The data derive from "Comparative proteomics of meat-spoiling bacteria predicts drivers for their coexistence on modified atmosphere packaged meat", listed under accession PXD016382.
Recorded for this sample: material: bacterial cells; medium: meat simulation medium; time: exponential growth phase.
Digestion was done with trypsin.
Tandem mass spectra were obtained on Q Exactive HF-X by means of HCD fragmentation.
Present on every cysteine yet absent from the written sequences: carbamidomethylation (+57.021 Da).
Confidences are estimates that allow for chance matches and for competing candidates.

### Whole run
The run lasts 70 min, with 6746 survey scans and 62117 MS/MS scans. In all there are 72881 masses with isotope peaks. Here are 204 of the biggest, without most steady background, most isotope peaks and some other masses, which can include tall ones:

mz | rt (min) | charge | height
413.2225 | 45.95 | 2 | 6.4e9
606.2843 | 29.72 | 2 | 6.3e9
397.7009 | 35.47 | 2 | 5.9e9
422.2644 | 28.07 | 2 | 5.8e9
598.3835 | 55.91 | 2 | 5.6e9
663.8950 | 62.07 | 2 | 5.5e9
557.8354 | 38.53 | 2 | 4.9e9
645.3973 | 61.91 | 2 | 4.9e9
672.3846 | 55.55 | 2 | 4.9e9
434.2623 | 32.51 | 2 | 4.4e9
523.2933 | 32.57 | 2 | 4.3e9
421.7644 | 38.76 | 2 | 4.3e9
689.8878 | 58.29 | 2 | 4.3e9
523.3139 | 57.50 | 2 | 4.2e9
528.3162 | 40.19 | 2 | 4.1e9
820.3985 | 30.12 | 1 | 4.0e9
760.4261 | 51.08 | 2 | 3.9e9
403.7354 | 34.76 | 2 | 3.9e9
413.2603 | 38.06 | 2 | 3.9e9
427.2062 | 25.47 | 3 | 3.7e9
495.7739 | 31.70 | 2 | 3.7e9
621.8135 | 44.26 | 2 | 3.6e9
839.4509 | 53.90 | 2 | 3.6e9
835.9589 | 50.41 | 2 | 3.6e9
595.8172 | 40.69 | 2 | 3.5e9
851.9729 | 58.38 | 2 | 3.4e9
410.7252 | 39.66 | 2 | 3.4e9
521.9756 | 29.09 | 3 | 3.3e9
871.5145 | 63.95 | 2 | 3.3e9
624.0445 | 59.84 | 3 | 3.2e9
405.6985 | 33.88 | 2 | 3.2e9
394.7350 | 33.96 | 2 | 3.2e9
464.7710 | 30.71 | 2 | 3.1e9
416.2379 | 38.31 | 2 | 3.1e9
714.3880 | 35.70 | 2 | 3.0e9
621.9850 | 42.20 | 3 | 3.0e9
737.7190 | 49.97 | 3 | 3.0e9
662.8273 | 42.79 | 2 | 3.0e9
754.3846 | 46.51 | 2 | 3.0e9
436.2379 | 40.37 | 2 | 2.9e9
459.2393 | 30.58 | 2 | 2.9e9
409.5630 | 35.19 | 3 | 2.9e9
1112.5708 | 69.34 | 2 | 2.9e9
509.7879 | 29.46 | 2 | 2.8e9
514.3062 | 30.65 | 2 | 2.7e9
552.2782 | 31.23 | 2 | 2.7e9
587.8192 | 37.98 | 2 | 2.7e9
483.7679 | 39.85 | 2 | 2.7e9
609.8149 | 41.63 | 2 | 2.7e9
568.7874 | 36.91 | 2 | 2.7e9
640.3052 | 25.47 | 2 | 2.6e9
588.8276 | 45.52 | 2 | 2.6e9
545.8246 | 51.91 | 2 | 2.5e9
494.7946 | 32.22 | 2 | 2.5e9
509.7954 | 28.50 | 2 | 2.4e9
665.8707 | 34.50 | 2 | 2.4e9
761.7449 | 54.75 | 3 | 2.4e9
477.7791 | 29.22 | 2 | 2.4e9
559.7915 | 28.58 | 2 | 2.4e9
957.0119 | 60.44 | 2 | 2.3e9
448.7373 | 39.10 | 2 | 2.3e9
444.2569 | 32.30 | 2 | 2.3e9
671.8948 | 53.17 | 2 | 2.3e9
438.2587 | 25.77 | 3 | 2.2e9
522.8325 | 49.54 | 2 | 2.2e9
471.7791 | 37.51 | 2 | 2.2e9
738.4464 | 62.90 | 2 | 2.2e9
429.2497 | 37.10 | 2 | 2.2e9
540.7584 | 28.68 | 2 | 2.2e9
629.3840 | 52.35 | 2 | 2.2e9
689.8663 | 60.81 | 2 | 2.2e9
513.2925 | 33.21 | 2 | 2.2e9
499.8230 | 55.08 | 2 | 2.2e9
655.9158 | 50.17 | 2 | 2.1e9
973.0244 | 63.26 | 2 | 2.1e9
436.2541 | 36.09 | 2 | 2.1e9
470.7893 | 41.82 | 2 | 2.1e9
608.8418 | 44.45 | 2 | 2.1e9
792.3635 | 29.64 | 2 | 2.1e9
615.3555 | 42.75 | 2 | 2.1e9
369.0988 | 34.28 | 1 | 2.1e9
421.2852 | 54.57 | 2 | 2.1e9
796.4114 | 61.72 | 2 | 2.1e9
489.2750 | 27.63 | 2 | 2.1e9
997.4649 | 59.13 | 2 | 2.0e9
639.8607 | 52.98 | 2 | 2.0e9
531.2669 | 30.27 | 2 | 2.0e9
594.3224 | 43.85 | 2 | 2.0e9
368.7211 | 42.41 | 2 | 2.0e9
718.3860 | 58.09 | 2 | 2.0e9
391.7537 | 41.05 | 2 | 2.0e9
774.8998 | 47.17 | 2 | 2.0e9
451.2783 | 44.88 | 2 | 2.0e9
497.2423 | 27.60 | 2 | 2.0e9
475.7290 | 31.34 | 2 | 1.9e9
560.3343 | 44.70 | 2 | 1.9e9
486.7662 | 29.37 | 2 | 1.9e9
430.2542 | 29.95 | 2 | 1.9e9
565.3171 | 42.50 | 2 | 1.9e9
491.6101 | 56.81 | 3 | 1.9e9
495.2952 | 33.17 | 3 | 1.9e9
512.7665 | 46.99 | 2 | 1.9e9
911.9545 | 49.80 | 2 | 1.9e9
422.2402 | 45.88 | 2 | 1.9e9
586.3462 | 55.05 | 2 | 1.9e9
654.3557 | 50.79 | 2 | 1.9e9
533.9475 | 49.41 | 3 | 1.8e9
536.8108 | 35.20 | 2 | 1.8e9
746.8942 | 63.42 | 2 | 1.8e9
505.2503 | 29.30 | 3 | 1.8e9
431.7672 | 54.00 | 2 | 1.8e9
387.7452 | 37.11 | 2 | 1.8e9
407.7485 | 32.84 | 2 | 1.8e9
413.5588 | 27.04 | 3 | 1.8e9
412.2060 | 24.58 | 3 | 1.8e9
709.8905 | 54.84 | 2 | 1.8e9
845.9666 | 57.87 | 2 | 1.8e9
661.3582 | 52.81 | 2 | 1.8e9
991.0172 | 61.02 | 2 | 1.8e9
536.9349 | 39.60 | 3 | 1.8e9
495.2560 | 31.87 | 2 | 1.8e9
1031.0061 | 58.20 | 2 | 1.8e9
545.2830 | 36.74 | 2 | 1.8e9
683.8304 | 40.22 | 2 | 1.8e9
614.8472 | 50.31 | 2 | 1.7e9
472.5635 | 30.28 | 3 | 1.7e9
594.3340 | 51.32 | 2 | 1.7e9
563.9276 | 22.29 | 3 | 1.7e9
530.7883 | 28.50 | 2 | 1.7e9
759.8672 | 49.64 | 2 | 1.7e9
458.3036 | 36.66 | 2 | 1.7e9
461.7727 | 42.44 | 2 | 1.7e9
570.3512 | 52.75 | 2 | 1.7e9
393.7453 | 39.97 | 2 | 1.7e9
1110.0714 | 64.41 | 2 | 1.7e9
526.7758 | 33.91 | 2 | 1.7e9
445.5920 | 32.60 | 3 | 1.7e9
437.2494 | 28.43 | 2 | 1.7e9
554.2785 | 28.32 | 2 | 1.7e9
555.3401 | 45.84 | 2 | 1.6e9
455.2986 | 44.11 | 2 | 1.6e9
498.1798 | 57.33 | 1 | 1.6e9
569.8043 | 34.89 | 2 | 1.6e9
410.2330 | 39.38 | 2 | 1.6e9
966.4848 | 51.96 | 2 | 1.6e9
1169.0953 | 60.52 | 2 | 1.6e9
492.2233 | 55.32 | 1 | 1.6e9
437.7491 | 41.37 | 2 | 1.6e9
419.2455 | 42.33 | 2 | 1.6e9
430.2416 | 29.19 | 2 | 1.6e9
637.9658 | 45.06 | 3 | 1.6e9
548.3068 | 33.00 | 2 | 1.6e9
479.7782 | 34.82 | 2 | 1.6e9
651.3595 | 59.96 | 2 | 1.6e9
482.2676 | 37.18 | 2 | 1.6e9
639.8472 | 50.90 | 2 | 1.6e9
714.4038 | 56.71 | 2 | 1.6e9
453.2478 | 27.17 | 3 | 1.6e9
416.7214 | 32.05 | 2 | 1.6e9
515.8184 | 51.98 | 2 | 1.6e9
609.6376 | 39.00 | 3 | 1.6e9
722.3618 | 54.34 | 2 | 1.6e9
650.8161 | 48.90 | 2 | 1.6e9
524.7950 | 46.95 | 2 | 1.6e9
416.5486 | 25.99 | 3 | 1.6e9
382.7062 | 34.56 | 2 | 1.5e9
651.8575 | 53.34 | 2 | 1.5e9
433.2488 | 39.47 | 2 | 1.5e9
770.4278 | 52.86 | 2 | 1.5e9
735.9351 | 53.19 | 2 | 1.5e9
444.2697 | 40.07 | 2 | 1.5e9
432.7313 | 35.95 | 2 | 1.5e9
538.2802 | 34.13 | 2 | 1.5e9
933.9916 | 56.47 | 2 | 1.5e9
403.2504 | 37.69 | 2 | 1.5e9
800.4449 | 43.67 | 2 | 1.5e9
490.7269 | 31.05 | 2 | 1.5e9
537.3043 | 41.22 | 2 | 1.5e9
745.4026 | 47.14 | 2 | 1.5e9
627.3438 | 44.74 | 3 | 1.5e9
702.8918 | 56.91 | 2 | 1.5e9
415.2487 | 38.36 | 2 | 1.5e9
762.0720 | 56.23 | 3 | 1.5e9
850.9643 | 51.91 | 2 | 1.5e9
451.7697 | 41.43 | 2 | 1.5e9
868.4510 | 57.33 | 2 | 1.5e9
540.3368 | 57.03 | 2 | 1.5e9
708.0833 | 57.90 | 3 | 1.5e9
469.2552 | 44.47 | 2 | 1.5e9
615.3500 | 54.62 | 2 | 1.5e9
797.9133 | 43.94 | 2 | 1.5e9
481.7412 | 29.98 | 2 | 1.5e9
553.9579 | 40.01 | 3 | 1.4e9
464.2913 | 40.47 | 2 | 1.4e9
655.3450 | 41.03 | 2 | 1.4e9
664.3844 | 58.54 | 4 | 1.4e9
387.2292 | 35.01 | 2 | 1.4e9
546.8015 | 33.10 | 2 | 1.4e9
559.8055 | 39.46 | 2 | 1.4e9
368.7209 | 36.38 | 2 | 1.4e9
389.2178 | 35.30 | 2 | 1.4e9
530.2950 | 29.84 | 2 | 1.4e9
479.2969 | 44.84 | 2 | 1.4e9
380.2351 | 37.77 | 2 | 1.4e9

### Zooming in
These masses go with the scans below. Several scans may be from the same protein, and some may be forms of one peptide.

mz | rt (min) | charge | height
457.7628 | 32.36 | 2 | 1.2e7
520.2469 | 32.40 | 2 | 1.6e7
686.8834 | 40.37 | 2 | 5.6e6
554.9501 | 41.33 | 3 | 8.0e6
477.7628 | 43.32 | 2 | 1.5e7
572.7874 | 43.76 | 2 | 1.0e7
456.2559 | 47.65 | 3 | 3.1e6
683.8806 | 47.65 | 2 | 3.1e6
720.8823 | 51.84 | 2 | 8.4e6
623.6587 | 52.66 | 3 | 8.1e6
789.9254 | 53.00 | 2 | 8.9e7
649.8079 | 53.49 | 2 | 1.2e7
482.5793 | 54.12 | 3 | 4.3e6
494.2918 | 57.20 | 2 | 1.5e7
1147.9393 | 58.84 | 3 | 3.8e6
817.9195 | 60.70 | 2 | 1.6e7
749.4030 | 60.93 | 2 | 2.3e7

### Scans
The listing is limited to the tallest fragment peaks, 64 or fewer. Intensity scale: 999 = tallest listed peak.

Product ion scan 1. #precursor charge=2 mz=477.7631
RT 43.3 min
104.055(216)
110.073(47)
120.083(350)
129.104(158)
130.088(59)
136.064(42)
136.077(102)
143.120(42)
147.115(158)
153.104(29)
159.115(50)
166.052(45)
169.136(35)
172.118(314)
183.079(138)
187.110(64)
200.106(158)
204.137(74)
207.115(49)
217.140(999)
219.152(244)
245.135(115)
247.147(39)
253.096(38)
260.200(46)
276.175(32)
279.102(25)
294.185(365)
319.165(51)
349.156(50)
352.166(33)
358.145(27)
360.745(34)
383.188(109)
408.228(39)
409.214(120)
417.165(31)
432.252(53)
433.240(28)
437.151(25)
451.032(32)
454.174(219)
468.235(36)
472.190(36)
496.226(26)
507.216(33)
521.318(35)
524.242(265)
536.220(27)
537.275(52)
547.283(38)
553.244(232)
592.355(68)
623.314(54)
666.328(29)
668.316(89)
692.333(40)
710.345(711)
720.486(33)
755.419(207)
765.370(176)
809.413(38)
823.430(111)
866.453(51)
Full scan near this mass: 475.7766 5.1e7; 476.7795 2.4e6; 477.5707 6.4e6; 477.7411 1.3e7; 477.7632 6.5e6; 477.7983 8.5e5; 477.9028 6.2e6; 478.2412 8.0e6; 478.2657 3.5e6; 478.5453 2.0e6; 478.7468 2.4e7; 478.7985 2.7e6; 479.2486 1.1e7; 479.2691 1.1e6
Possible identities:
1. AQYANFLK, probability 0.99
Marked peaks: y1+ at 147.115, y2+ at 260.200, y4+ at 521.318, y5+ at 592.355, y6+ at 755.419, b2+ at 200.106, y1-H2O+ at 129.104, y1-NH3+ at 130.088, y7-NH3+ at 866.453, b2-NH3+ at 183.079, imm(F) at 120.083, imm(Y) at 136.077
Likely also present: NSHDVIPMENFK/3 at m/z 477.57, with y2+ at 294.185, y3+ at 408.228, b4+ at 454.174, y4+ at 537.275, b5+ at 553.244, b6+ at 666.328, y5+ at 668.316, y6+ at 765.370

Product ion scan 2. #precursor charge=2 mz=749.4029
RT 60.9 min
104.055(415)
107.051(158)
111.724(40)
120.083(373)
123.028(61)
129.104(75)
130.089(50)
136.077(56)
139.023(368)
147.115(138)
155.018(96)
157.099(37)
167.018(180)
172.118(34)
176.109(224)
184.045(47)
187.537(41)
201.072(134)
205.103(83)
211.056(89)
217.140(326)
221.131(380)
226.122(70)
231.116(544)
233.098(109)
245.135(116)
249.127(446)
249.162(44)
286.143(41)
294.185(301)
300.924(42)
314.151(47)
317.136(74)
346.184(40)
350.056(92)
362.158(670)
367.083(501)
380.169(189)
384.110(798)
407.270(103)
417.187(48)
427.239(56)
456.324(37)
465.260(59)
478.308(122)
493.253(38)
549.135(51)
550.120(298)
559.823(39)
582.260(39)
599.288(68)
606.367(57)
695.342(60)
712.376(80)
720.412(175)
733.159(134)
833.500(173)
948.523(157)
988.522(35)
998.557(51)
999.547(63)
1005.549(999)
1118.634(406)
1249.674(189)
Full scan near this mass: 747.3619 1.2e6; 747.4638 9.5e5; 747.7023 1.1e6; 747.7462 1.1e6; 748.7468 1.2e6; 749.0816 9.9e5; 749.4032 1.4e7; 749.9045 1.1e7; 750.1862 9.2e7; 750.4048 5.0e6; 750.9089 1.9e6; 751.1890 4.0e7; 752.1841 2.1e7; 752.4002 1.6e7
Possible identities:
1. FTMLGDLNQAIFK, probability 0.99
Marked peaks: y1+ at 147.115, y2+ at 294.185, y3+ at 407.270, y4+ at 478.308, y5+ at 606.367, y6+ at 720.412, y7+ at 833.500, y8+ at 948.523, y9+ at 1005.549, y10+ at 1118.634, y10++ at 559.823, y11+ at 1249.674, b2+ at 249.127, b3+ at 380.169, b4+ at 493.253, y1-H2O+ at 129.104, y1-NH3+ at 130.089, y9-NH3+ at 988.522, b2-H2O+ at 231.116, b3-H2O+ at 362.158, a2+ at 221.131, a4+ at 465.260, internal TM-CO at 205.103, internal ML-CO at 217.140, internal TM at 233.098, internal ML at 245.135, internal LGD at 286.143, internal NQA at 314.151, internal TML at 346.184, internal MLGD at 417.187, imm(M) at 104.055, imm(F) at 120.083

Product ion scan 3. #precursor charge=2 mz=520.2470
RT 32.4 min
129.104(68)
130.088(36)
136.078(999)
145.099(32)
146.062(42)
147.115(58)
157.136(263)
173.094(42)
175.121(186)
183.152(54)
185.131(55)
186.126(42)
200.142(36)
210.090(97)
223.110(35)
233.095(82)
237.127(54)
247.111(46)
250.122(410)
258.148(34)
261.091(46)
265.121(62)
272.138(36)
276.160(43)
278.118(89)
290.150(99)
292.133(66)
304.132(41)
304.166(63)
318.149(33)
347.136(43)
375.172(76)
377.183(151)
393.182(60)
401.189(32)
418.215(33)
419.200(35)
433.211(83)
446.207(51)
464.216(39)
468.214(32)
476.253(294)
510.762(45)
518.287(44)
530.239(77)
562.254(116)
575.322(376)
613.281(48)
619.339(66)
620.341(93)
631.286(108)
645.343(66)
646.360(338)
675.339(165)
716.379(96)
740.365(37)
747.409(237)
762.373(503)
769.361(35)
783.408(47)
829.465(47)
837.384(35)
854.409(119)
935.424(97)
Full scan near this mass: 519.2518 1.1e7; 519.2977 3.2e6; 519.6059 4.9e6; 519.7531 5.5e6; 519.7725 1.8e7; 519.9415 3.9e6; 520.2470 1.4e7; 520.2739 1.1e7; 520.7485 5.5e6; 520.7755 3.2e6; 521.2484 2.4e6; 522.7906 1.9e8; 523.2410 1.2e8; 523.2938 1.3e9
Possible identities:
1. NYSLEEER, probability 0.99
Marked peaks: y1+ at 175.121, y2+ at 304.166, y3+ at 433.211, y4+ at 562.254, y5+ at 675.339, y6+ at 762.373, b2+ at 278.118, b2-NH3+ at 261.091, b3-H2O+ at 347.136, a2+ at 250.122, imm(Y) at 136.078

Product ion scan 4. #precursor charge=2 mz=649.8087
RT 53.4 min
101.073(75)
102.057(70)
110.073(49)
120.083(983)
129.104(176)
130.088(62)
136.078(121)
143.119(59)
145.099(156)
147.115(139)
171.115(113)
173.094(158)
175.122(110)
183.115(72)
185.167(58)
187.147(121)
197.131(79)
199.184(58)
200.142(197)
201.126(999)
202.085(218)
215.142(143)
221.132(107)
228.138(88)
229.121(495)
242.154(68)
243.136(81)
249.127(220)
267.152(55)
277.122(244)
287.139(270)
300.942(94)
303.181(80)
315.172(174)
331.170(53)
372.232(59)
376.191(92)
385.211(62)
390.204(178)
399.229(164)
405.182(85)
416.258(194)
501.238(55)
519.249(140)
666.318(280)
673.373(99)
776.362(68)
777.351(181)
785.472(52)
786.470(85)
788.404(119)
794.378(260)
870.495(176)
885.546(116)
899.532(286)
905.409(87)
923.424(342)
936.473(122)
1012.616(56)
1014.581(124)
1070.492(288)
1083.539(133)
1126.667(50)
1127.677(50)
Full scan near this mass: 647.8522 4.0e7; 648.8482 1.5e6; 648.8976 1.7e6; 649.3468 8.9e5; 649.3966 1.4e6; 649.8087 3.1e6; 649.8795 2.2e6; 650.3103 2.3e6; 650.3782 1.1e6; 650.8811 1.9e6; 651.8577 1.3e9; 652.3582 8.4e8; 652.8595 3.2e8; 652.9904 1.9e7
Possible identities:
1. DLFEQFENEK, probability 0.99
Marked peaks: y1+ at 147.115, y3+ at 390.204, y4+ at 519.249, y5+ at 666.318, y6+ at 794.378, y7+ at 923.424, y8+ at 1070.492, b2+ at 229.121, b3+ at 376.191, y1-H2O+ at 129.104, y1-NH3+ at 130.088, y4-H2O+ at 501.238, y6-H2O+ at 776.362, y6-NH3+ at 777.351, y7-H2O+ at 905.409, a2+ at 201.126, internal FE-CO at 249.127, internal FE at 277.122, internal FEQ at 405.182, imm(Q) at 101.073, imm(E) at 102.057, imm(F) at 120.083

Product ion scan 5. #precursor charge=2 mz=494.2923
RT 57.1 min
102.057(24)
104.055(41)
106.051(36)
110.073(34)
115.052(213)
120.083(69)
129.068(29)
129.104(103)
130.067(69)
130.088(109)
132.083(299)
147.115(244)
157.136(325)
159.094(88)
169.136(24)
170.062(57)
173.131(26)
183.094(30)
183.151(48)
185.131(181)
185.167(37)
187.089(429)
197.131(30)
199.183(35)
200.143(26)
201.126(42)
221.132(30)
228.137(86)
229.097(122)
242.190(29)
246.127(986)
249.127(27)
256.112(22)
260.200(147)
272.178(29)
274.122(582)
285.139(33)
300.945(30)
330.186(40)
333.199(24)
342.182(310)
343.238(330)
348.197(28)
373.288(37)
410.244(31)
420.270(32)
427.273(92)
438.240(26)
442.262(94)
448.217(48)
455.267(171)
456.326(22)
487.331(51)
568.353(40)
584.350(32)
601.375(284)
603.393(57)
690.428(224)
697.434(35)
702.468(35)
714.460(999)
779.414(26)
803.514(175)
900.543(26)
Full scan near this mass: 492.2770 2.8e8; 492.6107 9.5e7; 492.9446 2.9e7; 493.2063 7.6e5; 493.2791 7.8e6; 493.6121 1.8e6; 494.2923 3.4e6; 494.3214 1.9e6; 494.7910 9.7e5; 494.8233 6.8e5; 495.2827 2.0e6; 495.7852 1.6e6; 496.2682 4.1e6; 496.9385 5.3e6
Possible identities:
1. SWLNNILK, probability 0.99
Marked peaks: y1+ at 147.115, y2+ at 260.200, y3+ at 373.288, y4+ at 487.331, y5+ at 601.375, y6+ at 714.460, y7+ at 900.543, b2+ at 274.122, y1-H2O+ at 129.104, y1-NH3+ at 130.088, y2-H2O+ at 242.190, y5-NH3+ at 584.350, y6-NH3+ at 697.434, y7-NH3++ at 442.262, b2-H2O+ at 256.112, a2+ at 246.127, internal LN-CO at 200.143, internal LN at 228.137, internal NN at 229.097, internal LNN at 342.182, internal LNNI at 455.267, imm(W) at 159.094

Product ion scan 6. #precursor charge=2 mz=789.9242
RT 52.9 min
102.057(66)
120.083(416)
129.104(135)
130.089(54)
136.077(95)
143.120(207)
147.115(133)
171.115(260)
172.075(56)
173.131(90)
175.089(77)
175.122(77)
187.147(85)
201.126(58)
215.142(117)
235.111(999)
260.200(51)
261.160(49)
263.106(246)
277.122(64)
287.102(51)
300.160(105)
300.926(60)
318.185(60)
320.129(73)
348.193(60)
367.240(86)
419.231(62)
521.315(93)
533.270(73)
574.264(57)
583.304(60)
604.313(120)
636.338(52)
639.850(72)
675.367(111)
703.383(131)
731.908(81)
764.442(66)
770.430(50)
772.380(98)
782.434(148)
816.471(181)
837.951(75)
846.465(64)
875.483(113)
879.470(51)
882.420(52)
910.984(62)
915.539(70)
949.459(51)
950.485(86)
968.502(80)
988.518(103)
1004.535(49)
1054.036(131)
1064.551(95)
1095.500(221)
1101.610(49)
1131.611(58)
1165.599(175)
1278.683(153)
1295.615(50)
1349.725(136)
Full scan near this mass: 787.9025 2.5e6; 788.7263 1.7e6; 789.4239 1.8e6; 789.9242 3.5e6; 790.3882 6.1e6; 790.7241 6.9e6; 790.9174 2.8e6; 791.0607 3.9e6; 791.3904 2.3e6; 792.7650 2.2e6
Possible identities:
1. GLEFDTVIVANASNK picked at isotope +1, probability 0.99
Marked peaks: y1+ at 147.115, y2+ at 261.160, y3+ at 348.193, y4+ at 419.231, y5+ at 533.270, y6+ at 604.313, y7+ at 703.383, y8+ at 816.471, y9+ at 915.539, y11+ at 1131.611, y12+ at 1278.683, y12++ at 639.850, b2+ at 171.115, b3+ at 300.160, y1-H2O+ at 129.104, y1-NH3+ at 130.089, a2+ at 143.120, imm(E) at 102.057, imm(F) at 120.083

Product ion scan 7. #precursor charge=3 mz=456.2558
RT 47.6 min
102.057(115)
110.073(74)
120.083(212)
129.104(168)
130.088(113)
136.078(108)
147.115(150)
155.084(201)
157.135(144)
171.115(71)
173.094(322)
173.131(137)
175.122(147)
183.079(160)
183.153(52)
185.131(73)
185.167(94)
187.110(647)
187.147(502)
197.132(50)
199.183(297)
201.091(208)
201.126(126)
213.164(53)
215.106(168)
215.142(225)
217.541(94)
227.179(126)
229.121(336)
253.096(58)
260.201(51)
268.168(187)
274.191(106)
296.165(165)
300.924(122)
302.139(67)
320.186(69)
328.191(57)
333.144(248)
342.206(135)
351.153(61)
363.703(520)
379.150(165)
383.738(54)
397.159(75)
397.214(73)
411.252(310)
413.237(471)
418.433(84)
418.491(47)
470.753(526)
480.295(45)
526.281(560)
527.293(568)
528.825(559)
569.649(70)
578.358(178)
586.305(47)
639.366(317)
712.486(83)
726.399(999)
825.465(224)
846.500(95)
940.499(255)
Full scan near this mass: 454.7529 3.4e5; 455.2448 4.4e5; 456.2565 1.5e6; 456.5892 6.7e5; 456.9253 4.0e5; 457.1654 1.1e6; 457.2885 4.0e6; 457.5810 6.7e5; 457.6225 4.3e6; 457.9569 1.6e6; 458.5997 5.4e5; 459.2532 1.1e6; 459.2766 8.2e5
Possible identities:
1. EAILDVSIDHVR, probability 0.99
Marked peaks: y1+ at 175.122, y2+ at 274.191, y3+ at 411.252, y4+ at 526.281, y5+ at 639.366, y5++ at 320.186, y6+ at 726.399, y6++ at 363.703, y7+ at 825.465, y7++ at 413.237, y8+ at 940.499, y8++ at 470.753, y9++ at 527.293, b2+ at 201.091, b2-H2O+ at 183.079, b3-H2O+ at 296.165, a1+ at 102.057, a2+ at 173.094, internal AI-CO at 157.135, internal SI-CO at 173.131, internal AI at 185.131, internal VS at 187.110, internal IL-CO at 199.183, internal SI at 201.126, internal DV at 215.106, internal IL at 227.179, internal LD at 229.121, internal DH at 253.096, internal DVS at 302.139, internal LDV at 328.191, internal ILD at 342.206, imm(H) at 110.073

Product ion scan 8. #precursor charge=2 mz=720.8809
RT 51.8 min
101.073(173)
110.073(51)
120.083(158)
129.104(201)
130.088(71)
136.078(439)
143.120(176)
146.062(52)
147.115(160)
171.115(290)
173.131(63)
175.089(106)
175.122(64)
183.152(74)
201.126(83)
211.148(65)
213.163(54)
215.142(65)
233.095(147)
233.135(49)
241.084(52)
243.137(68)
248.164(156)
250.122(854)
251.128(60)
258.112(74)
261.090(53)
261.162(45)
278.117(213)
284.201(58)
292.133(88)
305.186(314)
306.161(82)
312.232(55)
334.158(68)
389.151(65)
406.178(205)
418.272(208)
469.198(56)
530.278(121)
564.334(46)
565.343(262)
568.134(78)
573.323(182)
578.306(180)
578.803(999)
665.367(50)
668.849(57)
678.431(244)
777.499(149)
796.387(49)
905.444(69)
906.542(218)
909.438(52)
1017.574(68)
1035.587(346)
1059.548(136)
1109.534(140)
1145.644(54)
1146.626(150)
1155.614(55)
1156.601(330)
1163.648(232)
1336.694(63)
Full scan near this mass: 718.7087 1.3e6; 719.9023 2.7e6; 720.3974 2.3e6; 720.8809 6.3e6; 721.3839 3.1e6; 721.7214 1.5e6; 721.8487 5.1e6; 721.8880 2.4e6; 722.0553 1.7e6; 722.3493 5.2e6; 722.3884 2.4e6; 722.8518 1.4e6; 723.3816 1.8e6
Possible identities:
1. NYQEEVLFIGTK, probability 0.99
Marked peaks: y1+ at 147.115, y2+ at 248.164, y3+ at 305.186, y4+ at 418.272, y5+ at 565.343, y6+ at 678.431, y7+ at 777.499, y8+ at 906.542, y9+ at 1035.587, y10+ at 1163.648, b2+ at 278.117, b3+ at 406.178, y1-H2O+ at 129.104, y1-NH3+ at 130.088, y9-H2O+ at 1017.574, y10-H2O+ at 1145.644, y10-NH3+ at 1146.626, y10-H2O++ at 573.323, b2-NH3+ at 261.090, b3-NH3+ at 389.151, a2+ at 250.122, internal IG-CO at 143.120, internal IG at 171.115, internal VL at 213.163, internal QE at 258.112, internal LF at 261.162, internal YQ at 292.133, imm(Q) at 101.073, imm(F) at 120.083, imm(Y) at 136.078

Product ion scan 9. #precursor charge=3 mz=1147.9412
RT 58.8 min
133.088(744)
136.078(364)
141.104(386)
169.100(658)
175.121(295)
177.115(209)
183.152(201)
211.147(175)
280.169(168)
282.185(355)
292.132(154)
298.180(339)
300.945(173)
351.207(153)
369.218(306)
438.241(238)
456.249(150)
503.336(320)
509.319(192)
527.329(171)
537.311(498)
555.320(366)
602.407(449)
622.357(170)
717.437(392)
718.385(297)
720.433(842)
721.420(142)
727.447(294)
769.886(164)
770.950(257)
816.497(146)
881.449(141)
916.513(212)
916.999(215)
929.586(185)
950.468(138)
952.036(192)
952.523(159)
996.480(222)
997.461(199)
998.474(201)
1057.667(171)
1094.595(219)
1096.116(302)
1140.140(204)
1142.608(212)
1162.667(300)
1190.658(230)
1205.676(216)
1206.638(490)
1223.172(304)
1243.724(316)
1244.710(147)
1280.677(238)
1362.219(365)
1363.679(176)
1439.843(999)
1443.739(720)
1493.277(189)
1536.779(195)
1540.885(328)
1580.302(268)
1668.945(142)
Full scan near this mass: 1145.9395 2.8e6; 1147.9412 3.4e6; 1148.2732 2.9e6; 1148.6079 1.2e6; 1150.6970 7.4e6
Possible identities:
1. APISSVYYDGSLGEVAYQTPVGEQLVDVSLKR picked at isotope +1, probability 0.99
Marked peaks: y1+ at 175.121, y4+ at 503.336, y5+ at 602.407, y6+ at 717.437, y7+ at 816.497, y8+ at 929.586, y9+ at 1057.667, y11+ at 1243.724, y11++ at 622.357, y13+ at 1439.843, y13++ at 720.433, y14+ at 1540.885, y14++ at 770.950, y15+ at 1668.945, y16++ at 916.513, y17++ at 952.036, y20++ at 1094.595, y23++ at 1223.172, y24++ at 1280.677, y25++ at 1362.219, y26++ at 1443.739, y27++ at 1493.277, y28++ at 1536.779, y29++ at 1580.302, b2+ at 169.100, b3+ at 282.185, b4+ at 369.218, b5+ at 456.249, b6+ at 555.320, b7+ at 718.385, b8+ at 881.449, b9+ at 996.480, y21-NH3++ at 1142.608, b4-H2O+ at 351.207, b5-H2O+ at 438.241, b6-H2O+ at 537.311, a2+ at 141.104, a6+ at 527.329, internal PI-CO at 183.152, internal PI at 211.147, internal PIS-H2O at 280.169, internal YQ at 292.132, internal PIS at 298.180, imm(Y) at 136.078

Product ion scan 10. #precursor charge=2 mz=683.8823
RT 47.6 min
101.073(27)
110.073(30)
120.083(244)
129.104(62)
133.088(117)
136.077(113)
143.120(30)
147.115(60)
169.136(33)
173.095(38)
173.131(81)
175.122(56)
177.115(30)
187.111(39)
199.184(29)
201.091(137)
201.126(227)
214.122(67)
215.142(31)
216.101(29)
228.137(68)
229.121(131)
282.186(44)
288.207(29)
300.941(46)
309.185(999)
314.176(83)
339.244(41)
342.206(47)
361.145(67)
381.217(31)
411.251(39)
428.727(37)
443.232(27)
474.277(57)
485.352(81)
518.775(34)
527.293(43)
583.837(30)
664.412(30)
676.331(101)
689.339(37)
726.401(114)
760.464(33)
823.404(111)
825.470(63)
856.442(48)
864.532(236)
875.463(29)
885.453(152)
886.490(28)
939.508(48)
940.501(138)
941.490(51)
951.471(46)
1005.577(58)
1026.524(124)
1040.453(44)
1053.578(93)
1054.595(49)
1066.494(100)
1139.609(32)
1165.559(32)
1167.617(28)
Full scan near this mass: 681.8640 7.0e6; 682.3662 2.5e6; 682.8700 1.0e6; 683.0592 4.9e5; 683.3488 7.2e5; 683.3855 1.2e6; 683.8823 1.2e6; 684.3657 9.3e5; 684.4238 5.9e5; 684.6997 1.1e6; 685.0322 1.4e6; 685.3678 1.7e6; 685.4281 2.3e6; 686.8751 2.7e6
Same neutral mass as scan 7, in a different charge state and at about the same time. The peaks in common include scan 7's b2+, y1+, y3+, y6+, y7+, y8+ and y9++.
Possible identities:
1. EAILDVSIDHVR, probability 0.99
Marked peaks: y1+ at 175.122, y3+ at 411.251, y6+ at 726.401, y7+ at 825.470, y8+ at 940.501, y9+ at 1053.578, y9++ at 527.293, y10++ at 583.837, b2+ at 201.091, b3+ at 314.176, y9-NH3++ at 518.775, a2+ at 173.095, imm(H) at 110.073
Likely also present: LSVDQFSDGEIR/2 at m/z 683.35, with b2+ at 201.126, y2+ at 288.207, y4+ at 474.277, y6+ at 676.331, y7+ at 823.404, y8+ at 951.471, y9+ at 1066.494, y10+ at 1165.559

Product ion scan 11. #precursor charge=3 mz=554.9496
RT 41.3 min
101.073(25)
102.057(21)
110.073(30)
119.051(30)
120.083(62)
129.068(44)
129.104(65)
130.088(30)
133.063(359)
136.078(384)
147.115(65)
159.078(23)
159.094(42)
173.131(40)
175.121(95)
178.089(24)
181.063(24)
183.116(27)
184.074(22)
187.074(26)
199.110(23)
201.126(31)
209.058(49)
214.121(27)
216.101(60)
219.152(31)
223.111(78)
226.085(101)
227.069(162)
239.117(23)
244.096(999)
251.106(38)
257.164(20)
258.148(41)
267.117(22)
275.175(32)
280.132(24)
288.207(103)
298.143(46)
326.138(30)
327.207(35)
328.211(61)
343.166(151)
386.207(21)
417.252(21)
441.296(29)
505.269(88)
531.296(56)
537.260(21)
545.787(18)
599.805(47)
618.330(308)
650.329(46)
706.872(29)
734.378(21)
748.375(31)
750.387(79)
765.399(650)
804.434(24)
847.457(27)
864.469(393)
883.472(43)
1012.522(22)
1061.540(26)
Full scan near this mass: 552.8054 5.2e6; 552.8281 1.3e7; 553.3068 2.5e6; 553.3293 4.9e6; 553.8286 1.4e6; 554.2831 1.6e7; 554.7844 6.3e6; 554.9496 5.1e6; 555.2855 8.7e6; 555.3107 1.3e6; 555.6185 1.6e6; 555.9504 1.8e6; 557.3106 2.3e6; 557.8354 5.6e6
Possible identities:
1. YSITHEQWITEQK, probability 0.99
Marked peaks: y1+ at 147.115, y2+ at 275.175, y4+ at 505.269, y6+ at 804.434, y8+ at 1061.540, y9++ at 599.805, y10++ at 650.329, y11++ at 706.872, y12++ at 750.387, b2+ at 251.106, y1-H2O+ at 129.104, y1-NH3+ at 130.088, y2-H2O+ at 257.164, y2-NH3+ at 258.148, y3-H2O+ at 386.207, a2+ at 223.111, imm(Q) at 101.073, imm(E) at 102.057, imm(H) at 110.073, imm(Y) at 136.078, imm(W) at 159.094
Likely also present: DQVFSNELR/2 at m/z 554.28, with y1+ at 175.121, b2+ at 244.096, y2+ at 288.207, b3+ at 343.166, y3+ at 417.252, y4+ at 531.296, y5+ at 618.330, y6+ at 765.399, y7+ at 864.469

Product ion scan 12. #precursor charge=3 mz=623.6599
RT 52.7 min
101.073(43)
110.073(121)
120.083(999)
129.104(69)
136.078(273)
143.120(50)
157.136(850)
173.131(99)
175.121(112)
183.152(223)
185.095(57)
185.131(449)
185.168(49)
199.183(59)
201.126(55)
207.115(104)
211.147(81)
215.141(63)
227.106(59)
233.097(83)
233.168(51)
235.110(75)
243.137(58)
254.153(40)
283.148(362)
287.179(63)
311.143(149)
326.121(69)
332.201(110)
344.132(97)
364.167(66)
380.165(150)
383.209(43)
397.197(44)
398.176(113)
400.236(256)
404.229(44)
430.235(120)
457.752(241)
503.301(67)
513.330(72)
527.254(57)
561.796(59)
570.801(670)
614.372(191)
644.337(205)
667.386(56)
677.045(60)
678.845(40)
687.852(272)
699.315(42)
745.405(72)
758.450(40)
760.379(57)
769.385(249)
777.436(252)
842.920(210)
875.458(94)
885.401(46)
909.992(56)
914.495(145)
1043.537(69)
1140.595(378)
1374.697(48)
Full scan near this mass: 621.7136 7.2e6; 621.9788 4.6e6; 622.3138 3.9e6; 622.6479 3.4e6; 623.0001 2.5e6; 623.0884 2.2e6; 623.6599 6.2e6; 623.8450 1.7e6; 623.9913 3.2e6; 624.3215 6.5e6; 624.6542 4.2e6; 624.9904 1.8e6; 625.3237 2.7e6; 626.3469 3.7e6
Possible identities:
1. ALFYSFPEHYTLPQR, probability 0.99
Marked peaks: y1+ at 175.121, y3+ at 400.236, y5+ at 614.372, y6+ at 777.436, y7+ at 914.495, y7++ at 457.752, y8+ at 1043.537, y9+ at 1140.595, y9++ at 570.801, y10++ at 644.337, y11+ at 1374.697, y11++ at 687.852, y12++ at 769.385, y13++ at 842.920, b2+ at 185.131, b3+ at 332.201, y3-NH3+ at 383.209, y9-H2O++ at 561.796, y11-H2O++ at 678.845, y12-H2O++ at 760.379, a2+ at 157.136, internal LP-CO at 183.152, internal SF-CO at 207.115, internal LP at 211.147, internal TL at 215.141, internal PE at 227.106, internal SF at 235.110, internal FY-CO at 283.148, internal FY at 311.143, internal PEH at 364.167, internal FYS-H2O at 380.165, internal FYS at 398.176, imm(Q) at 101.073, imm(H) at 110.073, imm(F) at 120.083, imm(Y) at 136.078
Likely also present: DFLDHAWLQNQVQTR/3 at m/z 624.32, with y3+ at 404.229, y4+ at 503.301, b6+ at 699.315, y6+ at 745.405, b7+ at 885.401

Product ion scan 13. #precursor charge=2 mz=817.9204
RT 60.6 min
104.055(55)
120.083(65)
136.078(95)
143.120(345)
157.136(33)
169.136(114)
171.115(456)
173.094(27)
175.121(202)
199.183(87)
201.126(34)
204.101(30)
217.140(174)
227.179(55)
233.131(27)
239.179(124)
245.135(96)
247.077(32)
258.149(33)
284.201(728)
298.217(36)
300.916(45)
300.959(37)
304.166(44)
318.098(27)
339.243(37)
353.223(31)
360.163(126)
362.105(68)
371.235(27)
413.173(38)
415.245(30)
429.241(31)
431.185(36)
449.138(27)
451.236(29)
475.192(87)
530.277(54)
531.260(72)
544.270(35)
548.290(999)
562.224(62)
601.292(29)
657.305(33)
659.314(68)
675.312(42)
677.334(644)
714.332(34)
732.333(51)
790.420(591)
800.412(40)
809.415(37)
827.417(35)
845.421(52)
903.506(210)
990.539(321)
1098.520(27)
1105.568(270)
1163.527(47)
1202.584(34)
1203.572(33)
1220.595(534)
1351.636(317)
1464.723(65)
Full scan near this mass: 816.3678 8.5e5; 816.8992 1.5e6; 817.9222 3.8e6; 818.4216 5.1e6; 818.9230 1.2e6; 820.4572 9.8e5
Possible identities:
1. GILMDDSLIEPFER, probability 0.99
Marked peaks: y1+ at 175.121, y2+ at 304.166, y3+ at 451.236, y4+ at 548.290, y5+ at 677.334, y6+ at 790.420, y7+ at 903.506, y8+ at 990.539, y9+ at 1105.568, y10+ at 1220.595, y11+ at 1351.636, y12+ at 1464.723, b2+ at 171.115, b3+ at 284.201, b4+ at 415.245, b7+ at 732.333, b8+ at 845.421, y4-H2O+ at 530.277, y4-NH3+ at 531.260, y10-H2O+ at 1202.584, y10-NH3+ at 1203.572, a2+ at 143.120, internal IL-CO at 199.183, internal SL at 201.126, internal LM-CO at 217.140, internal IL at 227.179, internal LM at 245.135, internal MD at 247.077, internal DDS at 318.098, internal LMD at 360.163, internal MDD at 362.105, internal DSLI at 429.241, internal DDSL at 431.185, internal MDDS at 449.138, internal LMDD at 475.192, imm(M) at 104.055, imm(F) at 120.083

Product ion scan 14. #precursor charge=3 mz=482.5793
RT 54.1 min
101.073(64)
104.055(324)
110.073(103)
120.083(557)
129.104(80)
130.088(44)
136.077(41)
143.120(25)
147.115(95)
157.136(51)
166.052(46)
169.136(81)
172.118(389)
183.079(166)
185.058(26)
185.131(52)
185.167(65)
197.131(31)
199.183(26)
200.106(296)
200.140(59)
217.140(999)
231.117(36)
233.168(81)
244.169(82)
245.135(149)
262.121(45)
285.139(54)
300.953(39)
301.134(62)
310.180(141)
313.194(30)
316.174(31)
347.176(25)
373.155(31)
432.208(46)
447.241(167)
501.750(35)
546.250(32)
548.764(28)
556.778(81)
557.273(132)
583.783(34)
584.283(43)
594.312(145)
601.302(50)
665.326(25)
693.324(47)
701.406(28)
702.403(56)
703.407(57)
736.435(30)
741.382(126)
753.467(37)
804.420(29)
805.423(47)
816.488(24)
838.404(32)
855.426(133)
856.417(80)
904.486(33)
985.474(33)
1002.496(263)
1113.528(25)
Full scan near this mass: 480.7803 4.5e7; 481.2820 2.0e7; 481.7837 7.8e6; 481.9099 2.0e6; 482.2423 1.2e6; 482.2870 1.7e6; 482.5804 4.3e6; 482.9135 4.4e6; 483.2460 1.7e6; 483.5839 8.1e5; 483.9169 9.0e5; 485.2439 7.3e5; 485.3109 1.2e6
Possible identities:
1. MIAQFNFFHYK, probability 0.99
Marked peaks: y1+ at 147.115, y2+ at 310.180, y3+ at 447.241, y4+ at 594.312, y5+ at 741.382, y6+ at 855.426, y7+ at 1002.496, y7++ at 501.750, y9++ at 601.302, b2+ at 245.135, b3+ at 316.174, y1-H2O+ at 129.104, y1-NH3+ at 130.088, y6-NH3+ at 838.404, y7-NH3+ at 985.474, y8-NH3+ at 1113.528, y8-NH3++ at 557.273, a2+ at 217.140, internal IA-CO at 157.136, internal IA at 185.131, internal AQ at 200.106, internal FN at 262.121, internal FH at 285.139, internal HY at 301.134, internal IAQ at 313.194, internal AQF at 347.176, internal FFH at 432.208, internal NFFH at 546.250, imm(Q) at 101.073, imm(M) at 104.055, imm(H) at 110.073, imm(F) at 120.083, imm(Y) at 136.077

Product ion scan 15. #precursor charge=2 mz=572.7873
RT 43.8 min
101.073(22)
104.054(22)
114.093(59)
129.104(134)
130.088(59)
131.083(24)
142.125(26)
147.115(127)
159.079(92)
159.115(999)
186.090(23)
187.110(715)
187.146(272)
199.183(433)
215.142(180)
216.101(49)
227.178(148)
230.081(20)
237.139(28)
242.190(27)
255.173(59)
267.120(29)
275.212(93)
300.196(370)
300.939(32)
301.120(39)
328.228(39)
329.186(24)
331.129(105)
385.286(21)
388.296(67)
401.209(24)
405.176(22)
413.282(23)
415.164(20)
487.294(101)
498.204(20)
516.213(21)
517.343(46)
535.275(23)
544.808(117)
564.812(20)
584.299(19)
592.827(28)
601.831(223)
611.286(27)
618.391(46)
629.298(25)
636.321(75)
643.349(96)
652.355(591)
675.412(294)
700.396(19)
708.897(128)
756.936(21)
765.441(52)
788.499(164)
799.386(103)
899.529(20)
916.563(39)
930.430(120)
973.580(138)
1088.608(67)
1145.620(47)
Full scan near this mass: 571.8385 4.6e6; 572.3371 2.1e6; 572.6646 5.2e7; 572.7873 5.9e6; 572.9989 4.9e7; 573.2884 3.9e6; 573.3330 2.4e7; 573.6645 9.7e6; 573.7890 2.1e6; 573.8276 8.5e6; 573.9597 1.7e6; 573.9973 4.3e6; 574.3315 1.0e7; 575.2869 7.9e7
Possible identities:
1. TLMYTICSR, probability 0.90
Marked peaks: y4+ at 535.275, y5+ at 636.321, y6+ at 799.386, y7+ at 930.430, b2+ at 215.142, a2+ at 187.146, imm(M) at 104.054

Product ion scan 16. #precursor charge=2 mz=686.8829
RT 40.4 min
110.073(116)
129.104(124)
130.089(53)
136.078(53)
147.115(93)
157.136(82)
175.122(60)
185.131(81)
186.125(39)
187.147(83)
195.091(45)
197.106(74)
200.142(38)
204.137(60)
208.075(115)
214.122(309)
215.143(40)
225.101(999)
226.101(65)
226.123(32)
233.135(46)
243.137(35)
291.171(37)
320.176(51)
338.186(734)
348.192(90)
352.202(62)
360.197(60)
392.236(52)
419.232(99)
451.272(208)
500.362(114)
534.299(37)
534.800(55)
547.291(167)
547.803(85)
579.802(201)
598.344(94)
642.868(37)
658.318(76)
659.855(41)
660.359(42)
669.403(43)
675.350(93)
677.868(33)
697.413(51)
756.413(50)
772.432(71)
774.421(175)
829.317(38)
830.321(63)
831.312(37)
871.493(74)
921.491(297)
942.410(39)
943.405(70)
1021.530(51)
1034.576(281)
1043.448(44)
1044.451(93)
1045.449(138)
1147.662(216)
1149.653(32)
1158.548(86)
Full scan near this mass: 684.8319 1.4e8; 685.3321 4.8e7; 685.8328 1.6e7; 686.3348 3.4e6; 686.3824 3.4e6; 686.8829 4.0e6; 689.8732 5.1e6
Possible identities:
1. SHLLFVQGAAGSGK picked at isotope +1, probability 0.99
Marked peaks: y1+ at 147.115, y2+ at 204.137, y3+ at 291.171, y4+ at 348.192, y5+ at 419.232, y7+ at 547.291, y8+ at 675.350, y9+ at 774.421, y10+ at 921.491, y11+ at 1034.576, y12+ at 1147.662, y13++ at 642.868, b2+ at 225.101, b3+ at 338.186, b4+ at 451.272, b5+ at 598.344, b6+ at 697.413, y1-H2O+ at 129.104, y1-NH3+ at 130.089, y2-H2O+ at 186.125, y8-NH3+ at 658.318, y9-H2O+ at 756.413, b3-H2O+ at 320.176, a2+ at 197.106, precursor-NH3++ at 677.868, imm(H) at 110.073

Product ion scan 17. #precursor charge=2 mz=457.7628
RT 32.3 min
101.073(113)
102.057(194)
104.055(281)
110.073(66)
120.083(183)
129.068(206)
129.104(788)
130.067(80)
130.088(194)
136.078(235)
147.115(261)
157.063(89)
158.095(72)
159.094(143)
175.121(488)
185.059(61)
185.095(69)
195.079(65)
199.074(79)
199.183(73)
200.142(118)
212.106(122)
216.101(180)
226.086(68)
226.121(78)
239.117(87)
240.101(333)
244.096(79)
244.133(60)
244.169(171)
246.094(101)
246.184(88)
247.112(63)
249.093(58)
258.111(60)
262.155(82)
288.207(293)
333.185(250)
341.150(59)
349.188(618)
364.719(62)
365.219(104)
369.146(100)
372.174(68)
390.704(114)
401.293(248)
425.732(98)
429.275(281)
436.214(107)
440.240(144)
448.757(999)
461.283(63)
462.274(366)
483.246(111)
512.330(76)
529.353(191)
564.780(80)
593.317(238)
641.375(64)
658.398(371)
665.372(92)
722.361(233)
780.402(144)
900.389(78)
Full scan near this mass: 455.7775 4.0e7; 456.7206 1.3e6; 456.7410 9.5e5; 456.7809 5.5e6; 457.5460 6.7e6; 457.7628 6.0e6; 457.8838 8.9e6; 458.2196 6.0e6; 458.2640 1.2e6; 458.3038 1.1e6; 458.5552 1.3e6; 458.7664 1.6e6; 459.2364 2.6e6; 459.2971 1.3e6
Possible identities:
1. QQEQLLR, probability 0.99
Marked peaks: y1+ at 175.121, y2+ at 288.207, y3+ at 401.293, y4+ at 529.353, y5+ at 658.398, y1-NH3+ at 158.095, y4-NH3+ at 512.330, y5-NH3+ at 641.375, b2-H2O+ at 239.117, b2-NH3+ at 240.101, b3-NH3+ at 369.146, a1+ at 101.073, precursor-H2O++ at 448.757, imm(E) at 102.057
Likely also present: NEYDKEMLSSR/3 at m/z 457.88, with b2+ at 244.096, y2+ at 262.155, y3+ at 349.188, y4+ at 462.274, y5+ at 593.317, y6+ at 722.361

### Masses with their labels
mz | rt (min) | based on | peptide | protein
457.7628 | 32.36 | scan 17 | QQEQLLR | DNA helicase UvrD (A0A7Z8CY27)
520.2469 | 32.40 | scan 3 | NYSLEEER | DNA helicase UvrD (A0A7Z8CY27)
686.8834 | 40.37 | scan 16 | SHLLFVQGAAGSGK picked at isotope +1 | a variant or close relative of DNA helicase UvrD (A0A7Z8CY27)
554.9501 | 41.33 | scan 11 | YSITHEQWITEQK | DNA helicase UvrD (A0A7Z8CY27)
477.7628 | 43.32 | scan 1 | AQYANFLK | DNA helicase UvrD (A0A7Z8CY27)
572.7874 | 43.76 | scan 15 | TLMYTICSR | DNA helicase UvrD (A0A7Z8CY27)
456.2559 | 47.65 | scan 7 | EAILDVSIDHVR | DNA helicase UvrD (A0A7Z8CY27)
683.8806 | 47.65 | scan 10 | EAILDVSIDHVR | DNA helicase UvrD (A0A7Z8CY27)
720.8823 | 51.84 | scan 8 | NYQEEVLFIGTK | DNA helicase UvrD (A0A7Z8CY27)
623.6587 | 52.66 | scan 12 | ALFYSFPEHYTLPQR | DNA helicase UvrD (A0A7Z8CY27)
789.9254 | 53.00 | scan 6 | GLEFDTVIVANASNK picked at isotope +1 | DNA helicase UvrD (A0A7Z8CY27)
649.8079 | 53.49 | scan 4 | DLFEQFENEK | DNA helicase UvrD (A0A7Z8CY27)
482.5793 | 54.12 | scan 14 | MIAQFNFFHYK | DNA helicase UvrD (A0A7Z8CY27)
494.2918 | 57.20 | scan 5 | SWLNNILK | DNA helicase UvrD (A0A7Z8CY27)
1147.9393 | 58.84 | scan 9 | APISSVYYDGSLGEVAYQTPVGEQLVDVSLKR picked at isotope +1 | DNA helicase UvrD (A0A7Z8CY27)
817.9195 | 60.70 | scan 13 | GILMDDSLIEPFER | DNA helicase UvrD (A0A7Z8CY27)
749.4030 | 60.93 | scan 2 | FTMLGDLNQAIFK | DNA helicase UvrD (A0A7Z8CY27)

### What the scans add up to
- Scans 1, 2, 3, 4, 5, 6, 7, 8, 9, 10, 11, 12, 13, 14, 15, 16 and 17: 16 peptides of DNA helicase UvrD (CKN69_08595, A0A7Z8CY27) or of its close relatives.